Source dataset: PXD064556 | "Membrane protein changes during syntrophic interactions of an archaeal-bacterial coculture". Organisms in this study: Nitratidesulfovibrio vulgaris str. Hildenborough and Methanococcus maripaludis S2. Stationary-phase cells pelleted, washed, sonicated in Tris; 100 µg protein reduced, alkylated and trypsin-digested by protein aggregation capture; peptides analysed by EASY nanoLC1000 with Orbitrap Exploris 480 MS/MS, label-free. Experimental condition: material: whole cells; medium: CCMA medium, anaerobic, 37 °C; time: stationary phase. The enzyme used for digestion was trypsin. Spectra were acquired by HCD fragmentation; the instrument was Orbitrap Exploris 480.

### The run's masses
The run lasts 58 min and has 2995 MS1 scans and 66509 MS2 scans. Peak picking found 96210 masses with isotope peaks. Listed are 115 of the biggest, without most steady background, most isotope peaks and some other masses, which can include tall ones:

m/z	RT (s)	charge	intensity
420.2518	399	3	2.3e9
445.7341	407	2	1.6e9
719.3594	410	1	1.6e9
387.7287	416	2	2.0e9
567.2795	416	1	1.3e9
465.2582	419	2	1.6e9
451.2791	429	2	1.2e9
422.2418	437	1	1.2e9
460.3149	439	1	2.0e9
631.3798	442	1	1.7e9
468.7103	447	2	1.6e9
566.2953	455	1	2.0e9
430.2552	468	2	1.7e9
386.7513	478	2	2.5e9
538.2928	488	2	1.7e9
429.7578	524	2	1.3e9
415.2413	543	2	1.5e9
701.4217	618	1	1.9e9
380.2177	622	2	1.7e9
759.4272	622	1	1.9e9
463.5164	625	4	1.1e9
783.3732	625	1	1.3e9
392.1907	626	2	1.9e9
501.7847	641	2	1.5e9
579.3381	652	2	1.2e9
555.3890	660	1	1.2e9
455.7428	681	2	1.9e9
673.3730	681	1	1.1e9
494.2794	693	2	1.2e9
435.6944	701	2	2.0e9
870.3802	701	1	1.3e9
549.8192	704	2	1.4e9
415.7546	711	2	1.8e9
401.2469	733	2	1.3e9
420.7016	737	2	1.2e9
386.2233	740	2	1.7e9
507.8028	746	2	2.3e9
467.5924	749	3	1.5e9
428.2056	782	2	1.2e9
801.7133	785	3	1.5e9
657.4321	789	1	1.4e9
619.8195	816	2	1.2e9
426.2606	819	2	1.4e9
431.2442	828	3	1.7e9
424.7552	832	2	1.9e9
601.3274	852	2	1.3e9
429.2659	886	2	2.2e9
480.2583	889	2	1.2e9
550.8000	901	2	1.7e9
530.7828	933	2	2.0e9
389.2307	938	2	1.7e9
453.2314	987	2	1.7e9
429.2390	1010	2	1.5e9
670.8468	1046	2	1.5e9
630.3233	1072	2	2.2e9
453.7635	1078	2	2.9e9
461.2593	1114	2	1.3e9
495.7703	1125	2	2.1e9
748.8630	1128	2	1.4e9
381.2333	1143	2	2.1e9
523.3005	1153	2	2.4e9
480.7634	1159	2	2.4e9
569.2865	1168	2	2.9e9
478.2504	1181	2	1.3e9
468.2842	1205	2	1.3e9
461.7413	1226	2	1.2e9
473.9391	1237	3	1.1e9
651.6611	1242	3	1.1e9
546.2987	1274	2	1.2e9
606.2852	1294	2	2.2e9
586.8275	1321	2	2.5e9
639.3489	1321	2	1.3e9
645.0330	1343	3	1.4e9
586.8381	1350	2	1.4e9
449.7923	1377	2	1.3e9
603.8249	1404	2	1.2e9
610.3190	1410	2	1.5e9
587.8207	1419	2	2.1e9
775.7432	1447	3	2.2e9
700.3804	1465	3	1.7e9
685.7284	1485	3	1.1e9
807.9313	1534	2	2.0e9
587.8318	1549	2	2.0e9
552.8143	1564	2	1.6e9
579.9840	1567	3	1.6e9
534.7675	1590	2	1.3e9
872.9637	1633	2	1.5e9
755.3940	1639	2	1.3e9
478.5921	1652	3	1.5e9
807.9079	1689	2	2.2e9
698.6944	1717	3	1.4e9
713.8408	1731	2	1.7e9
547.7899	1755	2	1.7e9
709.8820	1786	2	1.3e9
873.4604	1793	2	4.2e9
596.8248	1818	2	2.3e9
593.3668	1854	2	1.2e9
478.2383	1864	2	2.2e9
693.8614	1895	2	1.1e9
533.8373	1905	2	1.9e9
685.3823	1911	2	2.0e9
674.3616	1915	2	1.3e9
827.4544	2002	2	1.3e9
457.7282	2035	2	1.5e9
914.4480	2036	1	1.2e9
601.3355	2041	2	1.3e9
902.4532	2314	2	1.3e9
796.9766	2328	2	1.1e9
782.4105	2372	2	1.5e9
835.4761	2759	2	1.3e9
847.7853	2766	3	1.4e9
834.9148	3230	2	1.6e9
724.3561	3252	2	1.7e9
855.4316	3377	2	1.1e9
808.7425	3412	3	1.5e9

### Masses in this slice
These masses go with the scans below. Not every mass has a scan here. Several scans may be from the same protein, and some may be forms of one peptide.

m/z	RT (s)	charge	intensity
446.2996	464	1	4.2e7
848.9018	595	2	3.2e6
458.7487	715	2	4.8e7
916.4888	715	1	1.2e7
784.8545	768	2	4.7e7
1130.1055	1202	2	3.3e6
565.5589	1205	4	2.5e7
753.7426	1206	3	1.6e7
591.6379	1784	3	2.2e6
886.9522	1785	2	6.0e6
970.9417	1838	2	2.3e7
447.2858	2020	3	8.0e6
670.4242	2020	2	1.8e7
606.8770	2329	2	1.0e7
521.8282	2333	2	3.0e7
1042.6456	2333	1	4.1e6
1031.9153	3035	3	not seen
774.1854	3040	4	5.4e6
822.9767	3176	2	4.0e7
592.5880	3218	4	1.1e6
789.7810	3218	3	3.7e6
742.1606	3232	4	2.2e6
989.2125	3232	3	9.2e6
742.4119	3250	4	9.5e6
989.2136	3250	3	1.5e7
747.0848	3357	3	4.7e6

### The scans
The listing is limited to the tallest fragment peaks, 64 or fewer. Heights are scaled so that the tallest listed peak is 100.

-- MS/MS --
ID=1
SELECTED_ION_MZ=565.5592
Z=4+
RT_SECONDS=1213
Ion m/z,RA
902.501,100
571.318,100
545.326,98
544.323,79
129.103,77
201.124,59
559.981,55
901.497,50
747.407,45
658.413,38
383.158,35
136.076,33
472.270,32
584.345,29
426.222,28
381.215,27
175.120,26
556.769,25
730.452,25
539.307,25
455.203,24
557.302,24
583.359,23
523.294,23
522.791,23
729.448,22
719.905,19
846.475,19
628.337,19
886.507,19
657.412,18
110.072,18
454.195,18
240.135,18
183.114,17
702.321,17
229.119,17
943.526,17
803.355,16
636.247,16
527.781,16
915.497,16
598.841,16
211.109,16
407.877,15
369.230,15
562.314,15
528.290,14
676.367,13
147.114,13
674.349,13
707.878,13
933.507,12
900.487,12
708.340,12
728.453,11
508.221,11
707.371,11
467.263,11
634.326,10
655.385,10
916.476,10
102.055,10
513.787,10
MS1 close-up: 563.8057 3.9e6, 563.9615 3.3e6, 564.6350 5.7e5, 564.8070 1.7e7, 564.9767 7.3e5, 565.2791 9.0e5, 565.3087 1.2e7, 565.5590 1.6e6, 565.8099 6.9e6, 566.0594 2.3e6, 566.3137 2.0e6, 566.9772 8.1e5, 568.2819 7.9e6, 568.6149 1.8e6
Possible identities:
1) KVQVEYVSANPTGPLHIGHGR, probability 99%
Matched peaks: 175.120 (y1), 426.222 (y4), 539.307 (y5), 676.367 (y6), 886.507 (y8), 943.526 (y9), 472.270 (y9^2), 522.791 (y10^2), 571.318 (y11^2), 381.215 (y11^3), 628.337 (y12^2), 707.371 (y14^2), 584.345 (b5), 747.407 (b6), 846.475 (b7), 933.507 (b8), 467.263 (b8^2), 513.787 (y10-H2O^2), 562.314 (y11-H2O^2), 915.497 (b8-H2O), 916.476 (b8-NH3), 102.055 (Imm-E), 110.072 (Imm-H), 136.076 (Imm-Y), 523.294 (y10^2 iso1), 707.878 (y14^2 iso1)

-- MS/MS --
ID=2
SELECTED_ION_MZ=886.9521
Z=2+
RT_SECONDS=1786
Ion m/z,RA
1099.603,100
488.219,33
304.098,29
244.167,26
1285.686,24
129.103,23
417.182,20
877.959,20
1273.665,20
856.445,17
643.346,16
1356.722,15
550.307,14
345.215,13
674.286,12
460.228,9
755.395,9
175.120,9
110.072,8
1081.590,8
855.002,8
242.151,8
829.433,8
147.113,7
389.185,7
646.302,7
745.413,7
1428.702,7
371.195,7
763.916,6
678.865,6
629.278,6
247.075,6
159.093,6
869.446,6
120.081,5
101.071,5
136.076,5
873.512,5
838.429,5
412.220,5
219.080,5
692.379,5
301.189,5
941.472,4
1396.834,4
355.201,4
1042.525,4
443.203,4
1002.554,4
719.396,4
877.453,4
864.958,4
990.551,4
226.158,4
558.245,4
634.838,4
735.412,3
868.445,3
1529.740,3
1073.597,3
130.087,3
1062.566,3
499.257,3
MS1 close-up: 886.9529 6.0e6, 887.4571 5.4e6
Possible identities:
1) DMGLAWPEKATIDTPK, probability 99%
Matched peaks: 147.113 (y1), 244.167 (y2), 345.215 (y3), 745.413 (y7), 873.512 (y8), 1002.554 (y9), 1099.603 (y10), 550.307 (y10^2), 1285.686 (y11), 643.346 (y11^2), 1356.722 (y12), 678.865 (y12^2), 735.412 (y13^2), 763.916 (y14^2), 829.433 (y15^2), 247.075 (b2), 304.098 (b3), 417.182 (b4), 488.219 (b5), 1428.702 (b13), 1529.740 (b14), 129.103 (y1-H2O), 130.087 (y1-NH3), 226.158 (y2-H2O), 1081.590 (y10-H2O), 634.838 (y11-NH3^2), 219.080 (a2), 389.185 (a4), 460.228 (a5), 242.151 (internal-GLA), 301.189 (internal-KAT), 355.201 (internal-PEK), 159.093 (Imm-W)

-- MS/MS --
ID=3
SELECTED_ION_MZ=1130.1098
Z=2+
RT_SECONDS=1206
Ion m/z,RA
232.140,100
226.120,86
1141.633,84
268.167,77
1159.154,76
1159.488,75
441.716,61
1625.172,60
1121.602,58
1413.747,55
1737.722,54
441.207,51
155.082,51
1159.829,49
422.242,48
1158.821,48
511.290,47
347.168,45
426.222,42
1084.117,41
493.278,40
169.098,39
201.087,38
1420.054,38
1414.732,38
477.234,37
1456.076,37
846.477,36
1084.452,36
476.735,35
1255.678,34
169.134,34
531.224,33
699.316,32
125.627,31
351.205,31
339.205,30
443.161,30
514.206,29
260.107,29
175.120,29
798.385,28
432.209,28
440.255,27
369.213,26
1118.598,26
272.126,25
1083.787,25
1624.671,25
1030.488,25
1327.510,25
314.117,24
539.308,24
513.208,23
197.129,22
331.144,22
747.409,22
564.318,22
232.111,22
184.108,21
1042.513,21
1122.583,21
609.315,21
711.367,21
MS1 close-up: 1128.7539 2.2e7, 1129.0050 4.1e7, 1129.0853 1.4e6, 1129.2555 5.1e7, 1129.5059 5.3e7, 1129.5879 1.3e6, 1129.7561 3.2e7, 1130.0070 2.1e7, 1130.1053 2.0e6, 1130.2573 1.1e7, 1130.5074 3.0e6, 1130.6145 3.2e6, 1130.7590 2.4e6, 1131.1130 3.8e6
Same neutral mass as scan 1, in a different charge state and at about the same time. Shared peaks include scan 1's b6, b7, y1, y4 and y5.
Possible identities:
1) KVQVEYVSANPTGPLHIGHGR, probability 90%
Matched peaks: 175.120 (y1), 232.140 (y2), 426.222 (y4), 539.308 (y5), 1141.633 (y11), 1255.678 (y12), 1413.747 (y14), 747.409 (b6), 846.477 (b7), 1118.598 (b10), 339.205 (b3-NH3), 1121.602 (prec-NH3^2), 268.167 (internal-GPL), 369.213 (internal-TGPL)

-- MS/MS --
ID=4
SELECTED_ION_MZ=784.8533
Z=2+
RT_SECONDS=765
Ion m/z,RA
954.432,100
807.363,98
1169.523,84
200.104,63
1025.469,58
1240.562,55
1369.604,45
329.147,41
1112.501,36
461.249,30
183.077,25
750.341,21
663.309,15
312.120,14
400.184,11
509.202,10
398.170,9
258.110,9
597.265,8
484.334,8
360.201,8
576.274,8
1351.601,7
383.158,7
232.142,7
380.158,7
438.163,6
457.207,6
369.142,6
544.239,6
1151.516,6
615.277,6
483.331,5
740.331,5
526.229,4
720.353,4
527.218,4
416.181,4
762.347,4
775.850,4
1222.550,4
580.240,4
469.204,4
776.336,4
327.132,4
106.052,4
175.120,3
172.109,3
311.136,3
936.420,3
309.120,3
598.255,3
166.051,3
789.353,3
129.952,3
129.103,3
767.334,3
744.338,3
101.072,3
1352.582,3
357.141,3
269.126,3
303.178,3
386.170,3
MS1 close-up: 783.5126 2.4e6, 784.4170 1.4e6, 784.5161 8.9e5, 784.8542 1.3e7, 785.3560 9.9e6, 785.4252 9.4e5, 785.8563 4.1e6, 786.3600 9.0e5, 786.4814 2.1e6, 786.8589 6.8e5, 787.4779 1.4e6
Possible identities:
1) AQEAGSAFGSSDTGAGR, probability 99%
Matched peaks: 175.120 (y1), 232.142 (y2), 303.178 (y3), 360.201 (y4), 461.249 (y5), 576.274 (y6), 663.309 (y7), 750.341 (y8), 807.363 (y9), 954.432 (y10), 1025.469 (y11), 1112.501 (y12), 1169.523 (y13), 1240.562 (y14), 1369.604 (y15), 200.104 (b2), 329.147 (b3), 400.184 (b4), 457.207 (b5), 544.239 (b6), 615.277 (b7), 762.347 (b8), 789.353 (y9-H2O), 936.420 (y10-H2O), 469.204 (y10-NH3^2), 1151.516 (y13-H2O), 1222.550 (y14-H2O), 1351.601 (y15-H2O), 1352.582 (y15-NH3), 740.331 (y16-H2O^2), 183.077 (b2-NH3), 311.136 (b3-H2O), 312.120 (b3-NH3), 383.158 (b4-NH3), 526.229 (b6-H2O), 597.265 (b7-H2O), 598.255 (b7-NH3), 744.338 (b8-H2O), 172.109 (a2), 775.850 (prec-H2O^2), 776.336 (prec-NH3^2), 258.110 (internal-QE), 386.170 (internal-QEAG), 101.072 (Imm-Q)

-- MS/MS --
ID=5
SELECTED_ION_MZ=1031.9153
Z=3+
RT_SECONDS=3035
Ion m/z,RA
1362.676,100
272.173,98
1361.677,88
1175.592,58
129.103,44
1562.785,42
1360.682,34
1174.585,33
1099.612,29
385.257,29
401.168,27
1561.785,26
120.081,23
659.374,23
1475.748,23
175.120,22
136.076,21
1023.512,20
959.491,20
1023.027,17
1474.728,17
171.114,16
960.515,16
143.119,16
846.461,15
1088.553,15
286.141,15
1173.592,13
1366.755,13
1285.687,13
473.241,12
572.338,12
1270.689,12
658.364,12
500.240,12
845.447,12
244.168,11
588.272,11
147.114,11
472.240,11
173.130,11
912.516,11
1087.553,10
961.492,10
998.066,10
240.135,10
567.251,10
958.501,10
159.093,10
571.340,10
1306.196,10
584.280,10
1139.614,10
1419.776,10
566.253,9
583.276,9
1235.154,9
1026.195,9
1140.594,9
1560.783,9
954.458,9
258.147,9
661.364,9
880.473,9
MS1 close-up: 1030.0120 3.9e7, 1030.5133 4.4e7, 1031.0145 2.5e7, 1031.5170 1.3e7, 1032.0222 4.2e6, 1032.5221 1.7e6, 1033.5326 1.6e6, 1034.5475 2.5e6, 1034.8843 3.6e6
Relative to scan 2, the neutral mass is about 1320.83 Da heavier. The peaks in common include scan 2's y1, y2, y10 and y11.
Possible identities:
1) KQLLAALQDIVKDMGLAWPEKATIDTPK, probability 90%
Matched peaks: 147.114 (y1), 244.168 (y2), 1099.612 (y10), 1285.687 (y11), 1235.154 (y22^2), 1270.689 (y23^2), 1306.196 (y24^2), 998.066 (b18^2), 129.103 (y1-H2O), 240.135 (b2-NH3), 120.081 (b2-H2O^2), 1366.755 (b25-NH3^2), 159.093 (Imm-W)

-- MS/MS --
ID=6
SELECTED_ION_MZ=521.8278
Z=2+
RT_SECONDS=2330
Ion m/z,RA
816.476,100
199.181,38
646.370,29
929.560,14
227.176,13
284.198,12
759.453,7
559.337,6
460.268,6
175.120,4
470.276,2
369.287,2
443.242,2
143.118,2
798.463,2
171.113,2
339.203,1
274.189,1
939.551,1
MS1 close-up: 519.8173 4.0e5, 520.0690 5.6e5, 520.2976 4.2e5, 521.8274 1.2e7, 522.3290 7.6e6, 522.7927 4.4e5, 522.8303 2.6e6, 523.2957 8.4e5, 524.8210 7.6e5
Possible identities:
1) LLGLSVWVR, probability 99%
Matched peaks: 175.120 (y1), 274.189 (y2), 460.268 (y3), 559.337 (y4), 646.370 (y5), 759.453 (y6), 816.476 (y7), 929.560 (y8), 227.176 (b2), 284.198 (b3), 443.242 (y3-NH3), 798.463 (y7-H2O), 199.181 (a2), 143.118 (internal-LG-CO), 171.113 (internal-LG)

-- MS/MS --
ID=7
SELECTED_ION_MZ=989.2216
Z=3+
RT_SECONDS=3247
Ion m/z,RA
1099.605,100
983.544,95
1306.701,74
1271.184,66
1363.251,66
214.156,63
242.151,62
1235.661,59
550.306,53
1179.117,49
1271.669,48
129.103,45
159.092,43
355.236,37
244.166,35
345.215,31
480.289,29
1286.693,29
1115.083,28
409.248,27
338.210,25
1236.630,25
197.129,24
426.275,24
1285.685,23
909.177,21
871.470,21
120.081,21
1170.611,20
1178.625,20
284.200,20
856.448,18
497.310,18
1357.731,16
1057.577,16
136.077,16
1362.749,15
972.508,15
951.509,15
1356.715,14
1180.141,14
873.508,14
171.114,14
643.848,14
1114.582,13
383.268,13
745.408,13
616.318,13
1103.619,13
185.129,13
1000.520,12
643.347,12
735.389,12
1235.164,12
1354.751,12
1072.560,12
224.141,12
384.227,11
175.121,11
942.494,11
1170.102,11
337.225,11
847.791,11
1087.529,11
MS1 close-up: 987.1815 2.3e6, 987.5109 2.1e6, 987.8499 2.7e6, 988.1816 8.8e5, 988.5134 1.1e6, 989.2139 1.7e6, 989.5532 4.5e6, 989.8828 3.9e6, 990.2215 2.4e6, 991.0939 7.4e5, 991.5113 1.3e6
Relative to scan 5, the neutral mass is about 128.08 Da lighter. Shared peaks include that scan's y2, y10, y11 and y22^2.
Possible identities:
1) QLLAALQDIVKDMGLAWPEKATIDTPK, probability 90%
Matched peaks: 244.166 (y2), 345.215 (y3), 745.408 (y7), 873.508 (y8), 1099.605 (y10), 550.306 (y10^2), 1285.685 (y11), 643.347 (y11^2), 1356.715 (y12), 1114.582 (y20^2), 1178.625 (y21^2), 1235.164 (y22^2), 1362.749 (y25^2), 242.151 (b2), 355.236 (b3), 426.275 (b4), 497.310 (b5), 129.103 (y1-H2O), 942.494 (y17-NH3^2), 1170.102 (y21-NH3^2), 224.141 (b2-H2O), 337.225 (b3-H2O), 338.210 (b3-NH3), 409.248 (b4-NH3), 480.289 (b5-NH3), 214.156 (a2), 983.544 (prec-NH3^3), 171.114 (internal-GL), 185.129 (internal-LA), 384.227 (internal-AALQ), 159.092 (Imm-W), 643.848 (y11^2 iso1), 1115.083 (y20^2 iso1), 1170.611 (y21-NH3^2 iso1), 1179.117 (y21^2 iso1), 1286.693 (y11 iso1)

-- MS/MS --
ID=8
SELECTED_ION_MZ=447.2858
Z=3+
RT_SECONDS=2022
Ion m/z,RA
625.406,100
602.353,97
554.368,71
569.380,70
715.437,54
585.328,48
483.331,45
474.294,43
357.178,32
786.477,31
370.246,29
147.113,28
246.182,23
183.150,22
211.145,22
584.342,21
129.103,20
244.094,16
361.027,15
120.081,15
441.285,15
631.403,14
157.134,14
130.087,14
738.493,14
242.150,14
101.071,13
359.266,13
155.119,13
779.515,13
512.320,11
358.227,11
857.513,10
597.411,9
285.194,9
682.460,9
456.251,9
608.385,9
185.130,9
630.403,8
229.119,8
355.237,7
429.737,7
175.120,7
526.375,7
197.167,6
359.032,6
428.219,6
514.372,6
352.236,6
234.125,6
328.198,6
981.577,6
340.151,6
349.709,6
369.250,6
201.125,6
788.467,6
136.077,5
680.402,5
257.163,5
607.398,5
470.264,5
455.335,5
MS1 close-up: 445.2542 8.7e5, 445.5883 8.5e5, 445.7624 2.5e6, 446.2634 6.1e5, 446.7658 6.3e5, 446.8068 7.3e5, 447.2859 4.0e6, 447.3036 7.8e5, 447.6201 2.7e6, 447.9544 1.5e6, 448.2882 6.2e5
Possible identities:
1) KQLLAALQDIVK, probability 99%
Matched peaks: 147.113 (y1), 246.182 (y2), 359.266 (y3), 474.294 (y4), 602.353 (y5), 715.437 (y6), 786.477 (y7), 857.513 (y8), 257.163 (b2), 370.246 (b3), 483.331 (b4), 554.368 (b5), 625.406 (b6), 738.493 (b7), 981.577 (b9), 129.103 (y1-H2O), 130.087 (y1-NH3), 584.342 (y5-H2O), 585.328 (y5-NH3), 349.709 (y6-NH3^2), 352.236 (b3-H2O), 607.398 (b6-H2O), 608.385 (b6-NH3), 455.335 (a4), 526.375 (a5), 597.411 (a6), 441.285 (prec-H2O^3), 157.134 (internal-LA-CO), 185.130 (internal-LA), 201.125 (internal-DI-CO), 229.119 (internal-DI), 242.150 (internal-QL), 244.094 (internal-QD), 355.237 (internal-QLL), 357.178 (internal-LQD), 369.250 (internal-LLAA), 428.219 (internal-ALQD), 456.251 (internal-QDIV), 470.264 (internal-LQDI), 101.071 (Imm-Q)

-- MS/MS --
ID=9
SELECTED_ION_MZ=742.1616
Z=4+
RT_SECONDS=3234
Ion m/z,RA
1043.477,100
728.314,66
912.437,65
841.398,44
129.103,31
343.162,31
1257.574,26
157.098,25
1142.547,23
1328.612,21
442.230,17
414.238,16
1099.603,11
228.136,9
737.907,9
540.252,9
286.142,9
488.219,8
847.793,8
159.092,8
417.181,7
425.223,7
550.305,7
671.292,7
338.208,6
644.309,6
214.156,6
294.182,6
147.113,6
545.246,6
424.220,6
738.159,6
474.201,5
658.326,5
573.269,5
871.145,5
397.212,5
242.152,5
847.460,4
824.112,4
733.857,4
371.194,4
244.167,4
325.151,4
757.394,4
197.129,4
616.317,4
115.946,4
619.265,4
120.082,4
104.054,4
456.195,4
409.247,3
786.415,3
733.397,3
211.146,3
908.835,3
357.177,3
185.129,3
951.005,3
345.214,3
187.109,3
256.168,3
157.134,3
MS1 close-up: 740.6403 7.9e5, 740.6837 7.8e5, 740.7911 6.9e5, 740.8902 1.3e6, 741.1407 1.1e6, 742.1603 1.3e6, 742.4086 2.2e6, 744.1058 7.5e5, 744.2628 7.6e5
The same neutral mass as scan 7, at another charge and at about the same time. The peaks in common include that scan's b2, y2, y3, y10 and y10^2.
Possible identities:
1) QLLAALQDIVKDMGLAWPEKATIDTPK, probability 90%
Matched peaks: 147.113 (y1), 244.167 (y2), 345.214 (y3), 1099.603 (y10), 550.305 (y10^2), 951.005 (y17^2), 847.460 (y23^3), 871.145 (y24^3), 908.835 (y25^3), 242.152 (b2), 129.103 (y1-H2O), 442.230 (y4-H2O), 338.208 (b3-NH3), 409.247 (b4-NH3), 214.156 (a2), 737.907 (prec-NH3^4), 104.054 (Imm-M), 159.092 (Imm-W), 738.159 (prec-NH3^4 iso1), 847.793 (y23^3 iso1)

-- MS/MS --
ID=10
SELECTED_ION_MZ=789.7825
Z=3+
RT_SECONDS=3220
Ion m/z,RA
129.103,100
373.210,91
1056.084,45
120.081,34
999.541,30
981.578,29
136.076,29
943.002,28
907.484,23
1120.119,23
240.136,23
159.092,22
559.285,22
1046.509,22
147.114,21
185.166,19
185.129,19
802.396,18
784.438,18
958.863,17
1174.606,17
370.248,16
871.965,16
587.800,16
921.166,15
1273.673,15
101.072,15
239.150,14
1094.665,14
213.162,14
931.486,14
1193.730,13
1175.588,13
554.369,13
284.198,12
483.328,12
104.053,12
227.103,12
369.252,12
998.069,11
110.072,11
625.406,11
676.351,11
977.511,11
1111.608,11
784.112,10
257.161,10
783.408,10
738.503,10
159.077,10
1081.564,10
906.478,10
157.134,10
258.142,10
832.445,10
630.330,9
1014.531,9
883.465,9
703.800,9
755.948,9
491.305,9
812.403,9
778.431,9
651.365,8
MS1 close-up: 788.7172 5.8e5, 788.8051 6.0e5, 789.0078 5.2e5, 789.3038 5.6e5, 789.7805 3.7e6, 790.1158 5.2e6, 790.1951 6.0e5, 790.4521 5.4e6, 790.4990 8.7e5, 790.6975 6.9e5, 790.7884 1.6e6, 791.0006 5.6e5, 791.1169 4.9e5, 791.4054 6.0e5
Relative to scan 5, this peptide measures about 726.40 Da lighter. Recurring here: scan 5's b18^2 and y1. Moved by the same mass, divided by the ion's charge: scan 5's y10 to 373.210 (y3 here), y11 to 559.285 (y4 here), y22^2 to 871.965 (y15^2 here), y23^2 to 907.484 (y16^2 here), y24^2 to 943.002 (y17^2 here).
Possible identities:
1) KQLLAALQDIVKDMGLAWPEK, probability 99%
Matched peaks: 147.114 (y1), 373.210 (y3), 559.285 (y4), 630.330 (y5), 931.486 (y8), 1046.509 (y9), 1174.606 (y10), 587.800 (y10^2), 1273.673 (y11), 871.965 (y15^2), 907.484 (y16^2), 943.002 (y17^2), 999.541 (y18^2), 1056.084 (y19^2), 1120.119 (y20^2), 257.161 (b2), 370.248 (b3), 483.328 (b4), 554.369 (b5), 625.406 (b6), 738.503 (b7), 981.578 (b9), 1094.665 (b10), 1193.730 (b11), 784.438 (b14^2), 998.069 (b18^2), 129.103 (y1-H2O), 258.142 (y2-H2O), 783.408 (y7-NH3), 1111.608 (y20-NH3^2), 239.150 (b2-H2O), 240.136 (b2-NH3), 120.081 (b2-H2O^2), 784.112 (prec-NH3^3), 157.134 (internal-LA-CO), 185.129 (internal-LA), 185.166 (internal-IV-CO), 213.162 (internal-IV), 227.103 (internal-PE), 369.252 (internal-LLAA), 101.072 (Imm-Q), 104.053 (Imm-M), 159.092 (Imm-W)

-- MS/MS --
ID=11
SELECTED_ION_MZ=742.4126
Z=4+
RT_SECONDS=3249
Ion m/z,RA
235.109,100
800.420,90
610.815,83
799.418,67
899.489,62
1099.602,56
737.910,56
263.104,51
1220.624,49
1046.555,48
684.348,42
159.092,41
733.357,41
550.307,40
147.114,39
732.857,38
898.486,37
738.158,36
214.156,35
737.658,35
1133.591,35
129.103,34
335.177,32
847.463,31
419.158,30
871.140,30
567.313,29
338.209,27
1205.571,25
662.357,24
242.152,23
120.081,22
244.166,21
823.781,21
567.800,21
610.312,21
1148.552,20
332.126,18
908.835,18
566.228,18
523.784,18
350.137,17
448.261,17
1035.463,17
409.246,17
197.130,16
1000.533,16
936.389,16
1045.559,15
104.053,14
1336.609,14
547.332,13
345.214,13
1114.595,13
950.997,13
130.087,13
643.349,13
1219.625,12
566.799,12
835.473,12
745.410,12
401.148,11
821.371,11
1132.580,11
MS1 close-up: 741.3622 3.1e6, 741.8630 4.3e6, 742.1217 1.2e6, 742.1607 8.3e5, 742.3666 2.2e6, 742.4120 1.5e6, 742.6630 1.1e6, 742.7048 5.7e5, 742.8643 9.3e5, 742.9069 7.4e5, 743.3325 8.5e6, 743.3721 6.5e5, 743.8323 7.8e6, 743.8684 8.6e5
Possible identities:
1) QLLAALQDIVKDMGLAWPEKATIDTPK as its M+1 isotope, probability 99%
Matched peaks: 147.114 (y1), 244.166 (y2), 345.214 (y3), 745.410 (y7), 1099.602 (y10), 550.307 (y10^2), 643.349 (y11^2), 950.997 (y17^2), 1000.533 (y18^2), 1114.595 (y20^2), 823.781 (y22^3), 847.463 (y23^3), 871.140 (y24^3), 908.835 (y25^3), 242.152 (b2), 129.103 (y1-H2O), 130.087 (y1-NH3), 338.209 (b3-NH3), 409.246 (b4-NH3), 835.473 (b8-H2O), 214.156 (a2), 737.658 (prec-H2O^4), 737.910 (prec-NH3^4), 104.053 (Imm-M), 159.092 (Imm-W), 738.158 (prec-NH3^4 iso1)

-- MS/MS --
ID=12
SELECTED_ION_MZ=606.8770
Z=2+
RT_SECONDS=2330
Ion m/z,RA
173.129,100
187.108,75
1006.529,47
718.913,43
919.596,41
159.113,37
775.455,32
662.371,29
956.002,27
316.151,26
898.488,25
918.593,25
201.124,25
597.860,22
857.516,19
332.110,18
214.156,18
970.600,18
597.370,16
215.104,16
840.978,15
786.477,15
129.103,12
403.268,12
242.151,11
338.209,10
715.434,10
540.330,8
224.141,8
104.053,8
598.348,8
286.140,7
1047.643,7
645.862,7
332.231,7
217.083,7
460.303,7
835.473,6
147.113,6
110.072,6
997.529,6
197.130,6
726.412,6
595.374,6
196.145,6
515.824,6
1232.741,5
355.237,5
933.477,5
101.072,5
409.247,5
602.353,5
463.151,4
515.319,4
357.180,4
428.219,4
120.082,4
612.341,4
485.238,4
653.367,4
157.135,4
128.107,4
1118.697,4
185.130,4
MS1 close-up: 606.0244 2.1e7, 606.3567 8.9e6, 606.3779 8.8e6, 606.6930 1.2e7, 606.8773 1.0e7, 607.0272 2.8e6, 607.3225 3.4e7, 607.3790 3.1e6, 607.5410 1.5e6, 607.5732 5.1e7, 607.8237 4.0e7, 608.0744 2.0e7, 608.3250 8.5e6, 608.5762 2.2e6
Possible identities:
1) QLLAALQDIVK as its M+1 isotope, probability 99%
Matched peaks: 147.113 (y1), 602.353 (y5), 715.434 (y6), 786.477 (y7), 857.516 (y8), 970.600 (y9), 242.151 (b2), 355.237 (b3), 129.103 (y1-H2O), 224.141 (b2-H2O), 338.209 (b3-NH3), 409.247 (b4-NH3), 835.473 (b8-H2O), 101.072 (a1), 214.156 (a2), 597.370 (prec-H2O^2), 597.860 (prec-NH3^2)

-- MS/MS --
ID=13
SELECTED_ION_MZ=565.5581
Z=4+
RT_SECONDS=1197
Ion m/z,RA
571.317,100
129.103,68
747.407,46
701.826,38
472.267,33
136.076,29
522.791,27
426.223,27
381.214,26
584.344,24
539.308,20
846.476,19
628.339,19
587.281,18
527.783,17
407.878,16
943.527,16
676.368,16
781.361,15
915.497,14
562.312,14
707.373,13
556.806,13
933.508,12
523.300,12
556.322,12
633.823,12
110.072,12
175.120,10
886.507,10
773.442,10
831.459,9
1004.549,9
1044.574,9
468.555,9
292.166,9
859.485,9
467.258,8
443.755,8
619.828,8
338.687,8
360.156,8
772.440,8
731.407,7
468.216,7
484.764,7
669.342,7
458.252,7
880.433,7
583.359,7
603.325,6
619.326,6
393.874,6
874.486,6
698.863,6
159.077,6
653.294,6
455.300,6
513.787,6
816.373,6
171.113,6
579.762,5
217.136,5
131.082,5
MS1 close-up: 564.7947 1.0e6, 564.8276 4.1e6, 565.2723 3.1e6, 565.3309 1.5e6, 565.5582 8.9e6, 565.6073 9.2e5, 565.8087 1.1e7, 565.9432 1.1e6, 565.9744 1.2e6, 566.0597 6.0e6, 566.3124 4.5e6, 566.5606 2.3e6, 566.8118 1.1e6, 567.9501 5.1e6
Same neutral mass as scan 3, in a different charge state and at about the same time. Shared peaks include that scan's b6, b7, y1, y4 and y5.
Possible identities:
1) KVQVEYVSANPTGPLHIGHGR, probability 99%
Matched peaks: 175.120 (y1), 426.223 (y4), 539.308 (y5), 676.368 (y6), 338.687 (y6^2), 886.507 (y8), 443.755 (y8^2), 943.527 (y9), 472.267 (y9^2), 1044.574 (y10), 522.791 (y10^2), 571.317 (y11^2), 381.214 (y11^3), 628.339 (y12^2), 707.373 (y14^2), 455.300 (b4), 584.344 (b5), 747.407 (b6), 846.476 (b7), 933.508 (b8), 467.258 (b8^2), 1004.549 (b9), 513.787 (y10-H2O^2), 562.312 (y11-H2O^2), 619.828 (y12-NH3^2), 698.863 (y14-NH3^2), 915.497 (b8-H2O), 458.252 (b8-H2O^2), 131.082 (internal-SA-CO), 159.077 (internal-SA), 171.113 (internal-IG), 603.325 (internal-PTGPLH), 110.072 (Imm-H), 136.076 (Imm-Y)

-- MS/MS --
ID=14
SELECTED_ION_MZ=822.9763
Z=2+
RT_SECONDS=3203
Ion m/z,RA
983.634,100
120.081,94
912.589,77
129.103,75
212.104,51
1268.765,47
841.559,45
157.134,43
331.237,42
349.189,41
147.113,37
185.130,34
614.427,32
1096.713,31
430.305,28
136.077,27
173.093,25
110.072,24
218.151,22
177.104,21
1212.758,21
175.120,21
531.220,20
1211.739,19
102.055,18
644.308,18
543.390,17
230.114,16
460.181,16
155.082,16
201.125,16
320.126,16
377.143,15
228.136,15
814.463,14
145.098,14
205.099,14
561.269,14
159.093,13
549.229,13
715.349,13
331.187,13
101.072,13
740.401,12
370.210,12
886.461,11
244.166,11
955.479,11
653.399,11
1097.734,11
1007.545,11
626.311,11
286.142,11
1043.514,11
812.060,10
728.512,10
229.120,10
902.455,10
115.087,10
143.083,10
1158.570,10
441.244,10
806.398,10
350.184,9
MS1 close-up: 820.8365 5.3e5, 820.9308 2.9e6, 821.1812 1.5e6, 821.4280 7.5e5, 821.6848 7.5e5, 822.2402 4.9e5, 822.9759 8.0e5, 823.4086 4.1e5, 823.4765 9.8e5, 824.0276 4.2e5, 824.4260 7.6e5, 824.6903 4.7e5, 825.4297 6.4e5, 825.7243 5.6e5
Possible identities:
1) ATGFGDLAANIALVLAK, probability 99%
Matched peaks: 147.113 (y1), 218.151 (y2), 331.237 (y3), 430.305 (y4), 543.390 (y5), 614.427 (y6), 841.559 (y8), 912.589 (y9), 983.634 (y10), 1096.713 (y11), 1211.739 (y12), 1268.765 (y13), 173.093 (b2), 230.114 (b3), 549.229 (b6), 129.103 (y1-H2O), 201.125 (y2-NH3), 155.082 (b2-H2O), 212.104 (b3-H2O), 531.220 (b6-H2O), 644.308 (b7-H2O), 715.349 (b8-H2O), 145.098 (a2), 814.463 (prec-NH3^2), 115.087 (internal-AA-CO), 143.083 (internal-AA), 157.134 (internal-LA-CO), 177.104 (internal-GF-CO), 185.130 (internal-LA), 205.099 (internal-GF), 228.136 (internal-NI), 229.120 (internal-DL), 286.142 (internal-GDL), 320.126 (internal-FGD), 370.210 (internal-LAAN), 120.081 (Imm-F)

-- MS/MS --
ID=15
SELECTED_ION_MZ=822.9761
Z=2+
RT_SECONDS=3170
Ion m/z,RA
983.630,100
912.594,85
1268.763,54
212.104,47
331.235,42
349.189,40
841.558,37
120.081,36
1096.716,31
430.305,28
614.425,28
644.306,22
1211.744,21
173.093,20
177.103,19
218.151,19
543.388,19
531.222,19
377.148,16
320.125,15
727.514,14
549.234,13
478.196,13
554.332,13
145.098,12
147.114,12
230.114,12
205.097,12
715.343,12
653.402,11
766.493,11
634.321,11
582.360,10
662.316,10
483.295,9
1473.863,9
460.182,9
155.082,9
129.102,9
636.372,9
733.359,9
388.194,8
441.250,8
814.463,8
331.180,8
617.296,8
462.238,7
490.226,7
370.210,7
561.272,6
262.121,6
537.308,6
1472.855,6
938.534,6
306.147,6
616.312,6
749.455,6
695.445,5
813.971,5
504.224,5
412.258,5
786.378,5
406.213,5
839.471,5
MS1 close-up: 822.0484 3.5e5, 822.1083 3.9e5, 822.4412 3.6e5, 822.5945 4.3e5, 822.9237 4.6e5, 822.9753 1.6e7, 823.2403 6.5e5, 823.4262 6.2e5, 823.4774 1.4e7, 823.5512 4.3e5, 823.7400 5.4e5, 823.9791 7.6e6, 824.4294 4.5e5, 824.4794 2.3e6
The same precursor as scan 14. Shared peaks include that scan's y5, y6, y8, y9, y10, y11, y12 and y13.
Possible identities:
1) ATGFGDLAANIALVLAK, probability 99%
Matched peaks: 147.114 (y1), 218.151 (y2), 331.235 (y3), 430.305 (y4), 543.388 (y5), 614.425 (y6), 727.514 (y7), 841.558 (y8), 912.594 (y9), 983.630 (y10), 1096.716 (y11), 1211.744 (y12), 1268.763 (y13), 1472.855 (y15), 173.093 (b2), 230.114 (b3), 549.234 (b6), 662.316 (b7), 733.359 (b8), 129.102 (y1-H2O), 155.082 (b2-H2O), 212.104 (b3-H2O), 531.222 (b6-H2O), 644.306 (b7-H2O), 715.343 (b8-H2O), 786.378 (b9-H2O), 145.098 (a2), 634.321 (a7), 813.971 (prec-H2O^2), 814.463 (prec-NH3^2), 177.103 (internal-GF-CO), 205.097 (internal-GF), 262.121 (internal-GFG), 306.147 (internal-TGF), 320.125 (internal-FGD), 370.210 (internal-LAAN), 377.148 (internal-GFGD), 412.258 (internal-NIAL), 120.081 (Imm-F), 1473.863 (y15 iso1)

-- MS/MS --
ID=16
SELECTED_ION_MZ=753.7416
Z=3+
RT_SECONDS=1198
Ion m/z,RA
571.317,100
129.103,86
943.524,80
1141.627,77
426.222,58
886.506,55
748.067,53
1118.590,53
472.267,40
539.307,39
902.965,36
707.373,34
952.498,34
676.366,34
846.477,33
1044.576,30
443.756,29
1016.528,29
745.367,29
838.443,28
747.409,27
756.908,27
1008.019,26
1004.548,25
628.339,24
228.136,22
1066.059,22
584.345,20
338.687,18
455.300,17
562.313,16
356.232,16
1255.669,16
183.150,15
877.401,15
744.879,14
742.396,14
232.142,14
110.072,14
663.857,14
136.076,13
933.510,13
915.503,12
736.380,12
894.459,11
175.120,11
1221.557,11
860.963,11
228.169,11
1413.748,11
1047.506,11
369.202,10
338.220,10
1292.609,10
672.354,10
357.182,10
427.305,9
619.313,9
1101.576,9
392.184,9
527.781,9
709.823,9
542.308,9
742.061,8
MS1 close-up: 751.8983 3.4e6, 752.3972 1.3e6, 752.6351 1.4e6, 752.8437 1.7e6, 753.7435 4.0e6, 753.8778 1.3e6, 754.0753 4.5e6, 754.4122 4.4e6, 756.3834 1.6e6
The same neutral mass as scan 13, in a different charge state and at about the same time. Recurring here: scan 13's y8, y8^2, y9, y9^2, y10, y11^2, y12^2 and y14^2.
Possible identities:
1) KVQVEYVSANPTGPLHIGHGR, probability 99%
Matched peaks: 175.120 (y1), 232.142 (y2), 369.202 (y3), 426.222 (y4), 539.307 (y5), 676.366 (y6), 338.687 (y6^2), 886.506 (y8), 443.756 (y8^2), 943.524 (y9), 472.267 (y9^2), 1044.576 (y10), 1141.627 (y11), 571.317 (y11^2), 1255.669 (y12), 628.339 (y12^2), 663.857 (y13^2), 1413.748 (y14), 707.373 (y14^2), 756.908 (y15^2), 838.443 (y16^2), 902.965 (y17^2), 952.498 (y18^2), 1016.528 (y19^2), 1066.059 (y20^2), 228.169 (b2), 356.232 (b3), 455.300 (b4), 584.345 (b5), 747.409 (b6), 846.477 (b7), 933.510 (b8), 1004.548 (b9), 1118.590 (b10), 860.963 (b16^2), 562.313 (y11-H2O^2), 894.459 (y17-NH3^2), 1008.019 (y19-NH3^2), 338.220 (b3-H2O), 915.503 (b8-H2O), 427.305 (a4), 748.067 (prec-NH3^3), 228.136 (internal-VQ), 392.184 (internal-VEY), 110.072 (Imm-H), 136.076 (Imm-Y)

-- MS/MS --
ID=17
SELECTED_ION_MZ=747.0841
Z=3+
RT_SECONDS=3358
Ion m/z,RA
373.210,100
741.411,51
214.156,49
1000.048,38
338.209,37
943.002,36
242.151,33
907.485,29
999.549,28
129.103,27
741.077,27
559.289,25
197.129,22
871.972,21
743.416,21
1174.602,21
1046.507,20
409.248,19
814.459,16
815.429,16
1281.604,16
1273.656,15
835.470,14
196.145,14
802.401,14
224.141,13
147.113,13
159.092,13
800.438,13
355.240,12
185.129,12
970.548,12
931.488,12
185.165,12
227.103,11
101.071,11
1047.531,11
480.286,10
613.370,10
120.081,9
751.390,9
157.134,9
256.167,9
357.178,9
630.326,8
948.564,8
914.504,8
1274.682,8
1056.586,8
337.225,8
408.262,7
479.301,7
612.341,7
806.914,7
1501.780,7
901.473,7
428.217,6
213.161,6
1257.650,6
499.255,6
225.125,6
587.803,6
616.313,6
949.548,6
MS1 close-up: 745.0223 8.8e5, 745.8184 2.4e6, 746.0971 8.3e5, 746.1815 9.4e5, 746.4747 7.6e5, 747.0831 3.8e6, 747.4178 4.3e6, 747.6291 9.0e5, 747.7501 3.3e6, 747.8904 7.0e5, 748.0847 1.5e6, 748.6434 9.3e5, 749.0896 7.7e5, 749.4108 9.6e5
Against scan 10, this peptide measures about 128.10 Da lighter. Recurring here: scan 10's y9, y10, y10^2, y11, y15^2, y16^2, y17^2 and y18^2. Shifted by that mass: scan 10's b3 to 242.151 (b2 here), b4 to 355.240 (b3 here).
Possible identities:
1) QLLAALQDIVKDMGLAWPEK, probability 99%
Matched peaks: 147.113 (y1), 373.210 (y3), 559.289 (y4), 630.326 (y5), 743.416 (y6), 800.438 (y7), 931.488 (y8), 1046.507 (y9), 1174.602 (y10), 587.803 (y10^2), 1273.656 (y11), 1501.780 (y13), 751.390 (y13^2), 815.429 (y14^2), 871.972 (y15^2), 907.485 (y16^2), 943.002 (y17^2), 999.549 (y18^2), 242.151 (b2), 355.240 (b3), 129.103 (y1-H2O), 806.914 (y14-NH3^2), 224.141 (b2-H2O), 225.125 (b2-NH3), 337.225 (b3-H2O), 338.209 (b3-NH3), 408.262 (b4-H2O), 409.248 (b4-NH3), 479.301 (b5-H2O), 480.286 (b5-NH3), 835.470 (b8-H2O), 948.564 (b9-H2O), 949.548 (b9-NH3), 101.071 (a1), 214.156 (a2), 741.077 (prec-H2O^3), 741.411 (prec-NH3^3), 157.134 (internal-LA-CO), 185.129 (internal-LA), 185.165 (internal-IV-CO), 213.161 (internal-IV), 227.103 (internal-PE), 256.167 (internal-LAA), 357.178 (internal-LQD), 428.217 (internal-ALQD), 159.092 (Imm-W), 1000.048 (y18^2 iso1)

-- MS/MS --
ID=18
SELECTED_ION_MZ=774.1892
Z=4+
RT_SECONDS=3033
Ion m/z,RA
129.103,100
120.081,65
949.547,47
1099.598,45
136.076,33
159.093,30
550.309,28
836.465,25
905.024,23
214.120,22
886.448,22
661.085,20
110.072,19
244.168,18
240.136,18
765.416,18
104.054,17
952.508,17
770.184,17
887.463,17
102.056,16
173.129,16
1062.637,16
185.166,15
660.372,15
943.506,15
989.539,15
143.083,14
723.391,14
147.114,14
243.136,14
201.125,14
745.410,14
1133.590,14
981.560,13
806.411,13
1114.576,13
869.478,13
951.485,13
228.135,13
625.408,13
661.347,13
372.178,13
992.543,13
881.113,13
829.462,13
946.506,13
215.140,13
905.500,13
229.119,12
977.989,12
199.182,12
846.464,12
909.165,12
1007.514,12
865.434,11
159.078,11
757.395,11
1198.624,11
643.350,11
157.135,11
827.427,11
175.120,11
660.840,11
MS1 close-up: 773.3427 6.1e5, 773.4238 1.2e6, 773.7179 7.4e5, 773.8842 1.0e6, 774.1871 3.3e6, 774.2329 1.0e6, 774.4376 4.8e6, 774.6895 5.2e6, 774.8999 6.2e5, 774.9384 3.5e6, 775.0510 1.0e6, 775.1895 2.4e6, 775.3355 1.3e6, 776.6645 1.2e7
The same neutral mass as scan 5, in a different charge state and at about the same time. Shared peaks include that scan's y1, y2 and y10.
Possible identities:
1) KQLLAALQDIVKDMGLAWPEKATIDTPK, probability 90%
Matched peaks: 147.114 (y1), 244.168 (y2), 745.410 (y7), 1099.598 (y10), 550.309 (y10^2), 643.350 (y11^2), 1114.576 (y20^2), 946.506 (y26^3), 625.408 (b6), 981.560 (b9), 905.024 (b17^2), 129.103 (y1-H2O), 240.136 (b2-NH3), 120.081 (b2-H2O^2), 989.539 (b18-NH3^2), 102.056 (Imm-E), 104.054 (Imm-M), 159.093 (Imm-W)

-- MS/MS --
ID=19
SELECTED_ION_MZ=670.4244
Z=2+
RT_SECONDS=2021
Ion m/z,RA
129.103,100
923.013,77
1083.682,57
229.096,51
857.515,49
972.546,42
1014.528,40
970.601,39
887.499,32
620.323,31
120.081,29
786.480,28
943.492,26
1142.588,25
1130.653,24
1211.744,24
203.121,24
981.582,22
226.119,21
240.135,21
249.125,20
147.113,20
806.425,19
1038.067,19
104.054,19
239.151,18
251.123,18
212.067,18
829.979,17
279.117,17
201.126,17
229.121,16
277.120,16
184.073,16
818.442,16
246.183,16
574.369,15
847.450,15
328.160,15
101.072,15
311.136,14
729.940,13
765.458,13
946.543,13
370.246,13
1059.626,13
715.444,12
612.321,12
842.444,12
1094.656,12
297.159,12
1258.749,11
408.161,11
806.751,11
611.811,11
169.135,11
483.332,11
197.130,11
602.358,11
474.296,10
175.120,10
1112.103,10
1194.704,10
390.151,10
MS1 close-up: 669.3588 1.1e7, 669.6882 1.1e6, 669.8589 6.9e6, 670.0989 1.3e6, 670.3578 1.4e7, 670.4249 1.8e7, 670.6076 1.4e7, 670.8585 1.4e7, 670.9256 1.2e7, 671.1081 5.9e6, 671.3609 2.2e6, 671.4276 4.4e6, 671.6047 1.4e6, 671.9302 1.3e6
Same neutral mass as scan 8, in a different charge state and at about the same time. Shared peaks include that scan's b9, y1, y2, y4, y5, y6, y7 and y8.
Possible identities:
1) KQLLAALQDIVK, probability 99%
Matched peaks: 147.113 (y1), 246.183 (y2), 474.296 (y4), 602.358 (y5), 715.444 (y6), 786.480 (y7), 857.515 (y8), 970.601 (y9), 1083.682 (y10), 1211.744 (y11), 370.246 (b3), 483.332 (b4), 981.582 (b9), 1094.656 (b10), 129.103 (y1-H2O), 1194.704 (y11-NH3), 239.151 (b2-H2O), 240.135 (b2-NH3), 101.072 (Imm-Q)
Likely interfering peptide: NNVEFMVADEASLKALKEDLASRK/4 at m/z 670.36, with 229.096 (b2), 574.369 (y5), 818.442 (y7), 946.543 (y8), 1059.626 (y9), 1258.749 (y11)

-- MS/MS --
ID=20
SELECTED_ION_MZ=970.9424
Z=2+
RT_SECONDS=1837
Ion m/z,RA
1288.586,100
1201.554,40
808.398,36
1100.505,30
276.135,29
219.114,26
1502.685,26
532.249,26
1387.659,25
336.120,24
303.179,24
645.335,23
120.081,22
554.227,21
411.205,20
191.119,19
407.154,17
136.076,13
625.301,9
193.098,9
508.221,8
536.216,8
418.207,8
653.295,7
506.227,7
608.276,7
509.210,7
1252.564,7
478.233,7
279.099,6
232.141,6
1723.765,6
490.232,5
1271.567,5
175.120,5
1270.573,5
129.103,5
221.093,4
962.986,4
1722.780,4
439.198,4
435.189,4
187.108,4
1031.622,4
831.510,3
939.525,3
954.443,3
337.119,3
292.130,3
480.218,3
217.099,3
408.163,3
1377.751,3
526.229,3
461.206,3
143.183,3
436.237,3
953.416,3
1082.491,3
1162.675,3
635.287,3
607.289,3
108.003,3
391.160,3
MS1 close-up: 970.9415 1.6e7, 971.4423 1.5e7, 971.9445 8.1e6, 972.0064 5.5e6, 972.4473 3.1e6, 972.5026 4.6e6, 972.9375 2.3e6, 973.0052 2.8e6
Possible identities:
1) FAGYDVSTEYYINDAGR, probability 99%
Matched peaks: 175.120 (y1), 232.141 (y2), 303.179 (y3), 418.207 (y4), 532.249 (y5), 645.335 (y6), 808.398 (y7), 1100.505 (y9), 1201.554 (y10), 1288.586 (y11), 1387.659 (y12), 1502.685 (y13), 1722.780 (y15), 219.114 (b2), 276.135 (b3), 439.198 (b4), 554.227 (b5), 653.295 (b6), 954.443 (y8-NH3), 1082.491 (y9-H2O), 1270.573 (y11-H2O), 1271.567 (y11-NH3), 536.216 (b5-H2O), 635.287 (b6-H2O), 191.119 (a2), 411.205 (a4), 526.229 (a5), 625.301 (a6), 187.108 (internal-VS), 193.098 (internal-GY-CO), 221.093 (internal-GY), 279.099 (internal-YD), 292.130 (internal-AGY), 336.120 (internal-GYD), 435.189 (internal-GYDV), 506.227 (internal-YIND), 120.081 (Imm-F), 136.076 (Imm-Y)

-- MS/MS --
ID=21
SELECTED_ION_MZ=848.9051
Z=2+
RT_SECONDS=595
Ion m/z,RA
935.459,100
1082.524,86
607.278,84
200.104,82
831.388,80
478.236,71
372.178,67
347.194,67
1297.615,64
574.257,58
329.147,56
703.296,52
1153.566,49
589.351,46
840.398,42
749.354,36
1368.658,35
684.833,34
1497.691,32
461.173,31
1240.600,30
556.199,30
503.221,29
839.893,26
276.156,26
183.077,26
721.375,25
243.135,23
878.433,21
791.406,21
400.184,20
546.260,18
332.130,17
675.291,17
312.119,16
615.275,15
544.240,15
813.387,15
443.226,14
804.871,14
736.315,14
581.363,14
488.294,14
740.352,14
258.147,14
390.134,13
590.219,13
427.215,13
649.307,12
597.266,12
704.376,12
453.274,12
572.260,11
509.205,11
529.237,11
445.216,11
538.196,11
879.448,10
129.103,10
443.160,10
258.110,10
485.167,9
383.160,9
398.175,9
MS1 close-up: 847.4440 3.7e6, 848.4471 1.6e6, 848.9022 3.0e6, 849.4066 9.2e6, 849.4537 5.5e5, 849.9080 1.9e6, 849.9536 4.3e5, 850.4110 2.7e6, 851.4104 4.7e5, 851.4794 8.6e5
Relative to scan 4, the neutral mass is about 128.10 Da heavier. Shared peaks include scan 4's b2, b3, b4, b6 and b7. Shifted by that mass: that scan's y4 to 488.294 (y5 here), y5 to 589.351 (y6 here), y6 to 704.376 (y7 here), y7 to 791.406 (y8 here), y8 to 878.433 (y9 here).
Possible identities:
1) AQEAGSAFGSSDTGAGRK, probability 99%
Matched peaks: 488.294 (y5), 589.351 (y6), 704.376 (y7), 791.406 (y8), 878.433 (y9), 935.459 (y10), 1082.524 (y11), 1153.566 (y12), 1240.600 (y13), 1297.615 (y14), 649.307 (y14^2), 1368.658 (y15), 684.833 (y15^2), 1497.691 (y16), 749.354 (y16^2), 813.387 (y17^2), 200.104 (b2), 329.147 (b3), 400.184 (b4), 544.240 (b6), 615.275 (b7), 129.103 (y1-H2O), 740.352 (y16-H2O^2), 804.871 (y17-NH3^2), 183.077 (b2-NH3), 312.119 (b3-NH3), 383.160 (b4-NH3), 597.266 (b7-H2O), 839.893 (prec-H2O^2), 840.398 (prec-NH3^2), 258.110 (internal-QE)

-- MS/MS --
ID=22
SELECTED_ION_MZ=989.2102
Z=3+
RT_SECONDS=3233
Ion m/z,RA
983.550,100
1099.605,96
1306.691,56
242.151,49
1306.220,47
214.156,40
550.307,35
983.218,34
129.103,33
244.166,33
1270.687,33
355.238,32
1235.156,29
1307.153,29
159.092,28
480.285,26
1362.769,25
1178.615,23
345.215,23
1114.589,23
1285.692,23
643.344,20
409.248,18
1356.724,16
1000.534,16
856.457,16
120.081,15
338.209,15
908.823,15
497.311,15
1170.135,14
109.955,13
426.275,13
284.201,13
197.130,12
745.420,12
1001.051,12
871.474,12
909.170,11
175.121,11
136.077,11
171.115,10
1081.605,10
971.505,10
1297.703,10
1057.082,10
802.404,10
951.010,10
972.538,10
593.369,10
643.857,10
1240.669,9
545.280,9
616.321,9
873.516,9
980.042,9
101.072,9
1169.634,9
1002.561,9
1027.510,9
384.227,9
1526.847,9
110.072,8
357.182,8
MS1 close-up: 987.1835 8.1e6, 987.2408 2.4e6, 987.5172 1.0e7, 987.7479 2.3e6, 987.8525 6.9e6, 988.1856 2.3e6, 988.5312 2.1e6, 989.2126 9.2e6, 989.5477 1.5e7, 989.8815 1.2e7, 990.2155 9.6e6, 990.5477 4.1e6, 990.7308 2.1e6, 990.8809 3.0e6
The same neutral mass as scan 9, at another charge and at about the same time. The peaks in common include scan 9's b2, y2, y3, y10, y10^2 and y17^2.
Possible identities:
1) QLLAALQDIVKDMGLAWPEKATIDTPK, probability 99%
Matched peaks: 244.166 (y2), 345.215 (y3), 745.420 (y7), 873.516 (y8), 1002.561 (y9), 1099.605 (y10), 550.307 (y10^2), 1285.692 (y11), 643.344 (y11^2), 1356.724 (y12), 1526.847 (y14), 951.010 (y17^2), 1000.534 (y18^2), 1057.082 (y19^2), 1114.589 (y20^2), 1178.615 (y21^2), 1235.156 (y22^2), 1270.687 (y23^2), 1306.220 (y24^2), 1362.769 (y25^2), 242.151 (b2), 355.238 (b3), 426.275 (b4), 497.311 (b5), 129.103 (y1-H2O), 1081.605 (y10-H2O), 1169.634 (y21-H2O^2), 1297.703 (y24-NH3^2), 338.209 (b3-NH3), 409.248 (b4-NH3), 480.285 (b5-NH3), 593.369 (b6-NH3), 101.072 (a1), 214.156 (a2), 983.218 (prec-H2O^3), 983.550 (prec-NH3^3), 171.115 (internal-GL), 357.182 (internal-LQD), 384.227 (internal-AALQ), 159.092 (Imm-W), 1170.135 (y21-H2O^2 iso1)

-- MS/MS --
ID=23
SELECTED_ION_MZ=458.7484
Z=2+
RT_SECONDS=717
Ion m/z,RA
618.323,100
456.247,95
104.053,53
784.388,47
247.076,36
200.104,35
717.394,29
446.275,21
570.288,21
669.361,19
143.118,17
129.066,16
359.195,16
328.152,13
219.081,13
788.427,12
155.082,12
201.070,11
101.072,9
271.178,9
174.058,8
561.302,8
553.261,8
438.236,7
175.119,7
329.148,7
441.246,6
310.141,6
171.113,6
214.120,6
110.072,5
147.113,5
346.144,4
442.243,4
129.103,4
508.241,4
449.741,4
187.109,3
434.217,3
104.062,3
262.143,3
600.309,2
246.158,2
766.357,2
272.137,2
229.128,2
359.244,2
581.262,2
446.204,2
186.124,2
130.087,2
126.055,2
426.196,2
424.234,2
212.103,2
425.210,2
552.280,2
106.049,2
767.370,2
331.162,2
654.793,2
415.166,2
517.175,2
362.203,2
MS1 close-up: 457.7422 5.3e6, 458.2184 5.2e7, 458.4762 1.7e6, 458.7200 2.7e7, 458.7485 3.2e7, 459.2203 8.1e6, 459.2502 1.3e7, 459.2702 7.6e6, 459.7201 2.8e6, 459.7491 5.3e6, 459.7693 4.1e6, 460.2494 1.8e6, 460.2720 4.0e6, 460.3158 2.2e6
Possible identities:
1) GAAVGDSLAR, probability 99%
Matched peaks: 175.119 (y1), 246.158 (y2), 359.244 (y3), 446.275 (y4), 561.302 (y5), 618.323 (y6), 717.394 (y7), 359.195 (y7^2), 788.427 (y8), 129.066 (b2), 200.104 (b3), 229.128 (y2-NH3), 600.309 (y6-H2O), 101.072 (a2), 449.741 (prec-H2O^2)
Likely interfering peptide: MDVNPPDK/2 at m/z 458.22, with 147.113 (y1), 247.076 (b2), 262.143 (y2), 346.144 (b3), 456.247 (y4), 570.288 (y5), 669.361 (y6), 784.388 (y7)

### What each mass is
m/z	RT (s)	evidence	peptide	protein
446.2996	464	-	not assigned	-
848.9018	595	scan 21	AQEAGSAFGSSDTGAGRK	argS
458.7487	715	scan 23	GAAVGDSLAR	argS
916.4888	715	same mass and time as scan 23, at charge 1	GAAVGDSLAR	argS
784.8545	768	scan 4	AQEAGSAFGSSDTGAGR	argS
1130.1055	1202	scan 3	KVQVEYVSANPTGPLHIGHGR	argS
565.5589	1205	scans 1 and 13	KVQVEYVSANPTGPLHIGHGR	argS
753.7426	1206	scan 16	KVQVEYVSANPTGPLHIGHGR	argS
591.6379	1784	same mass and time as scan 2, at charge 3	DMGLAWPEKATIDTPK	argS
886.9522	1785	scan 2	DMGLAWPEKATIDTPK	argS
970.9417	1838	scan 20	FAGYDVSTEYYINDAGR	argS
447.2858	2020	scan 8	KQLLAALQDIVK	argS
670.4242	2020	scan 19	KQLLAALQDIVK	argS
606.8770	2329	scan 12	QLLAALQDIVK as its M+1 isotope	argS
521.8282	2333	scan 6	LLGLSVWVR	argS
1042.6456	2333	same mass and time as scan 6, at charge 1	LLGLSVWVR	argS
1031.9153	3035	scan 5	KQLLAALQDIVKDMGLAWPEKATIDTPK	argS
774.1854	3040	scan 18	KQLLAALQDIVKDMGLAWPEKATIDTPK	argS
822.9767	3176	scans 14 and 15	ATGFGDLAANIALVLAK	argS
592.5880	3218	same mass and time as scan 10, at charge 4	KQLLAALQDIVKDMGLAWPEK	argS
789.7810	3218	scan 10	KQLLAALQDIVKDMGLAWPEK	argS
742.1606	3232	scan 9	QLLAALQDIVKDMGLAWPEKATIDTPK	argS
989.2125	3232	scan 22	QLLAALQDIVKDMGLAWPEKATIDTPK	argS
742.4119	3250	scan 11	QLLAALQDIVKDMGLAWPEKATIDTPK as its M+1 isotope	argS
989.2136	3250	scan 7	QLLAALQDIVKDMGLAWPEKATIDTPK	argS
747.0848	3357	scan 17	QLLAALQDIVKDMGLAWPEK	argS

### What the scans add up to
- Scans 1, 2, 3, 4, 5, 6, 7, 8, 9, 10, 11, 12, 13, 14, 15, 16, 17, 18, 19, 20, 21, 22 and 23: 14 peptides of Arginine--tRNA ligase (argS, Q72CN5, Nitratidesulfovibrio vulgaris). These scans cover residues 5-49, 100-147, 151-167 and 171-179 of its 551 residues.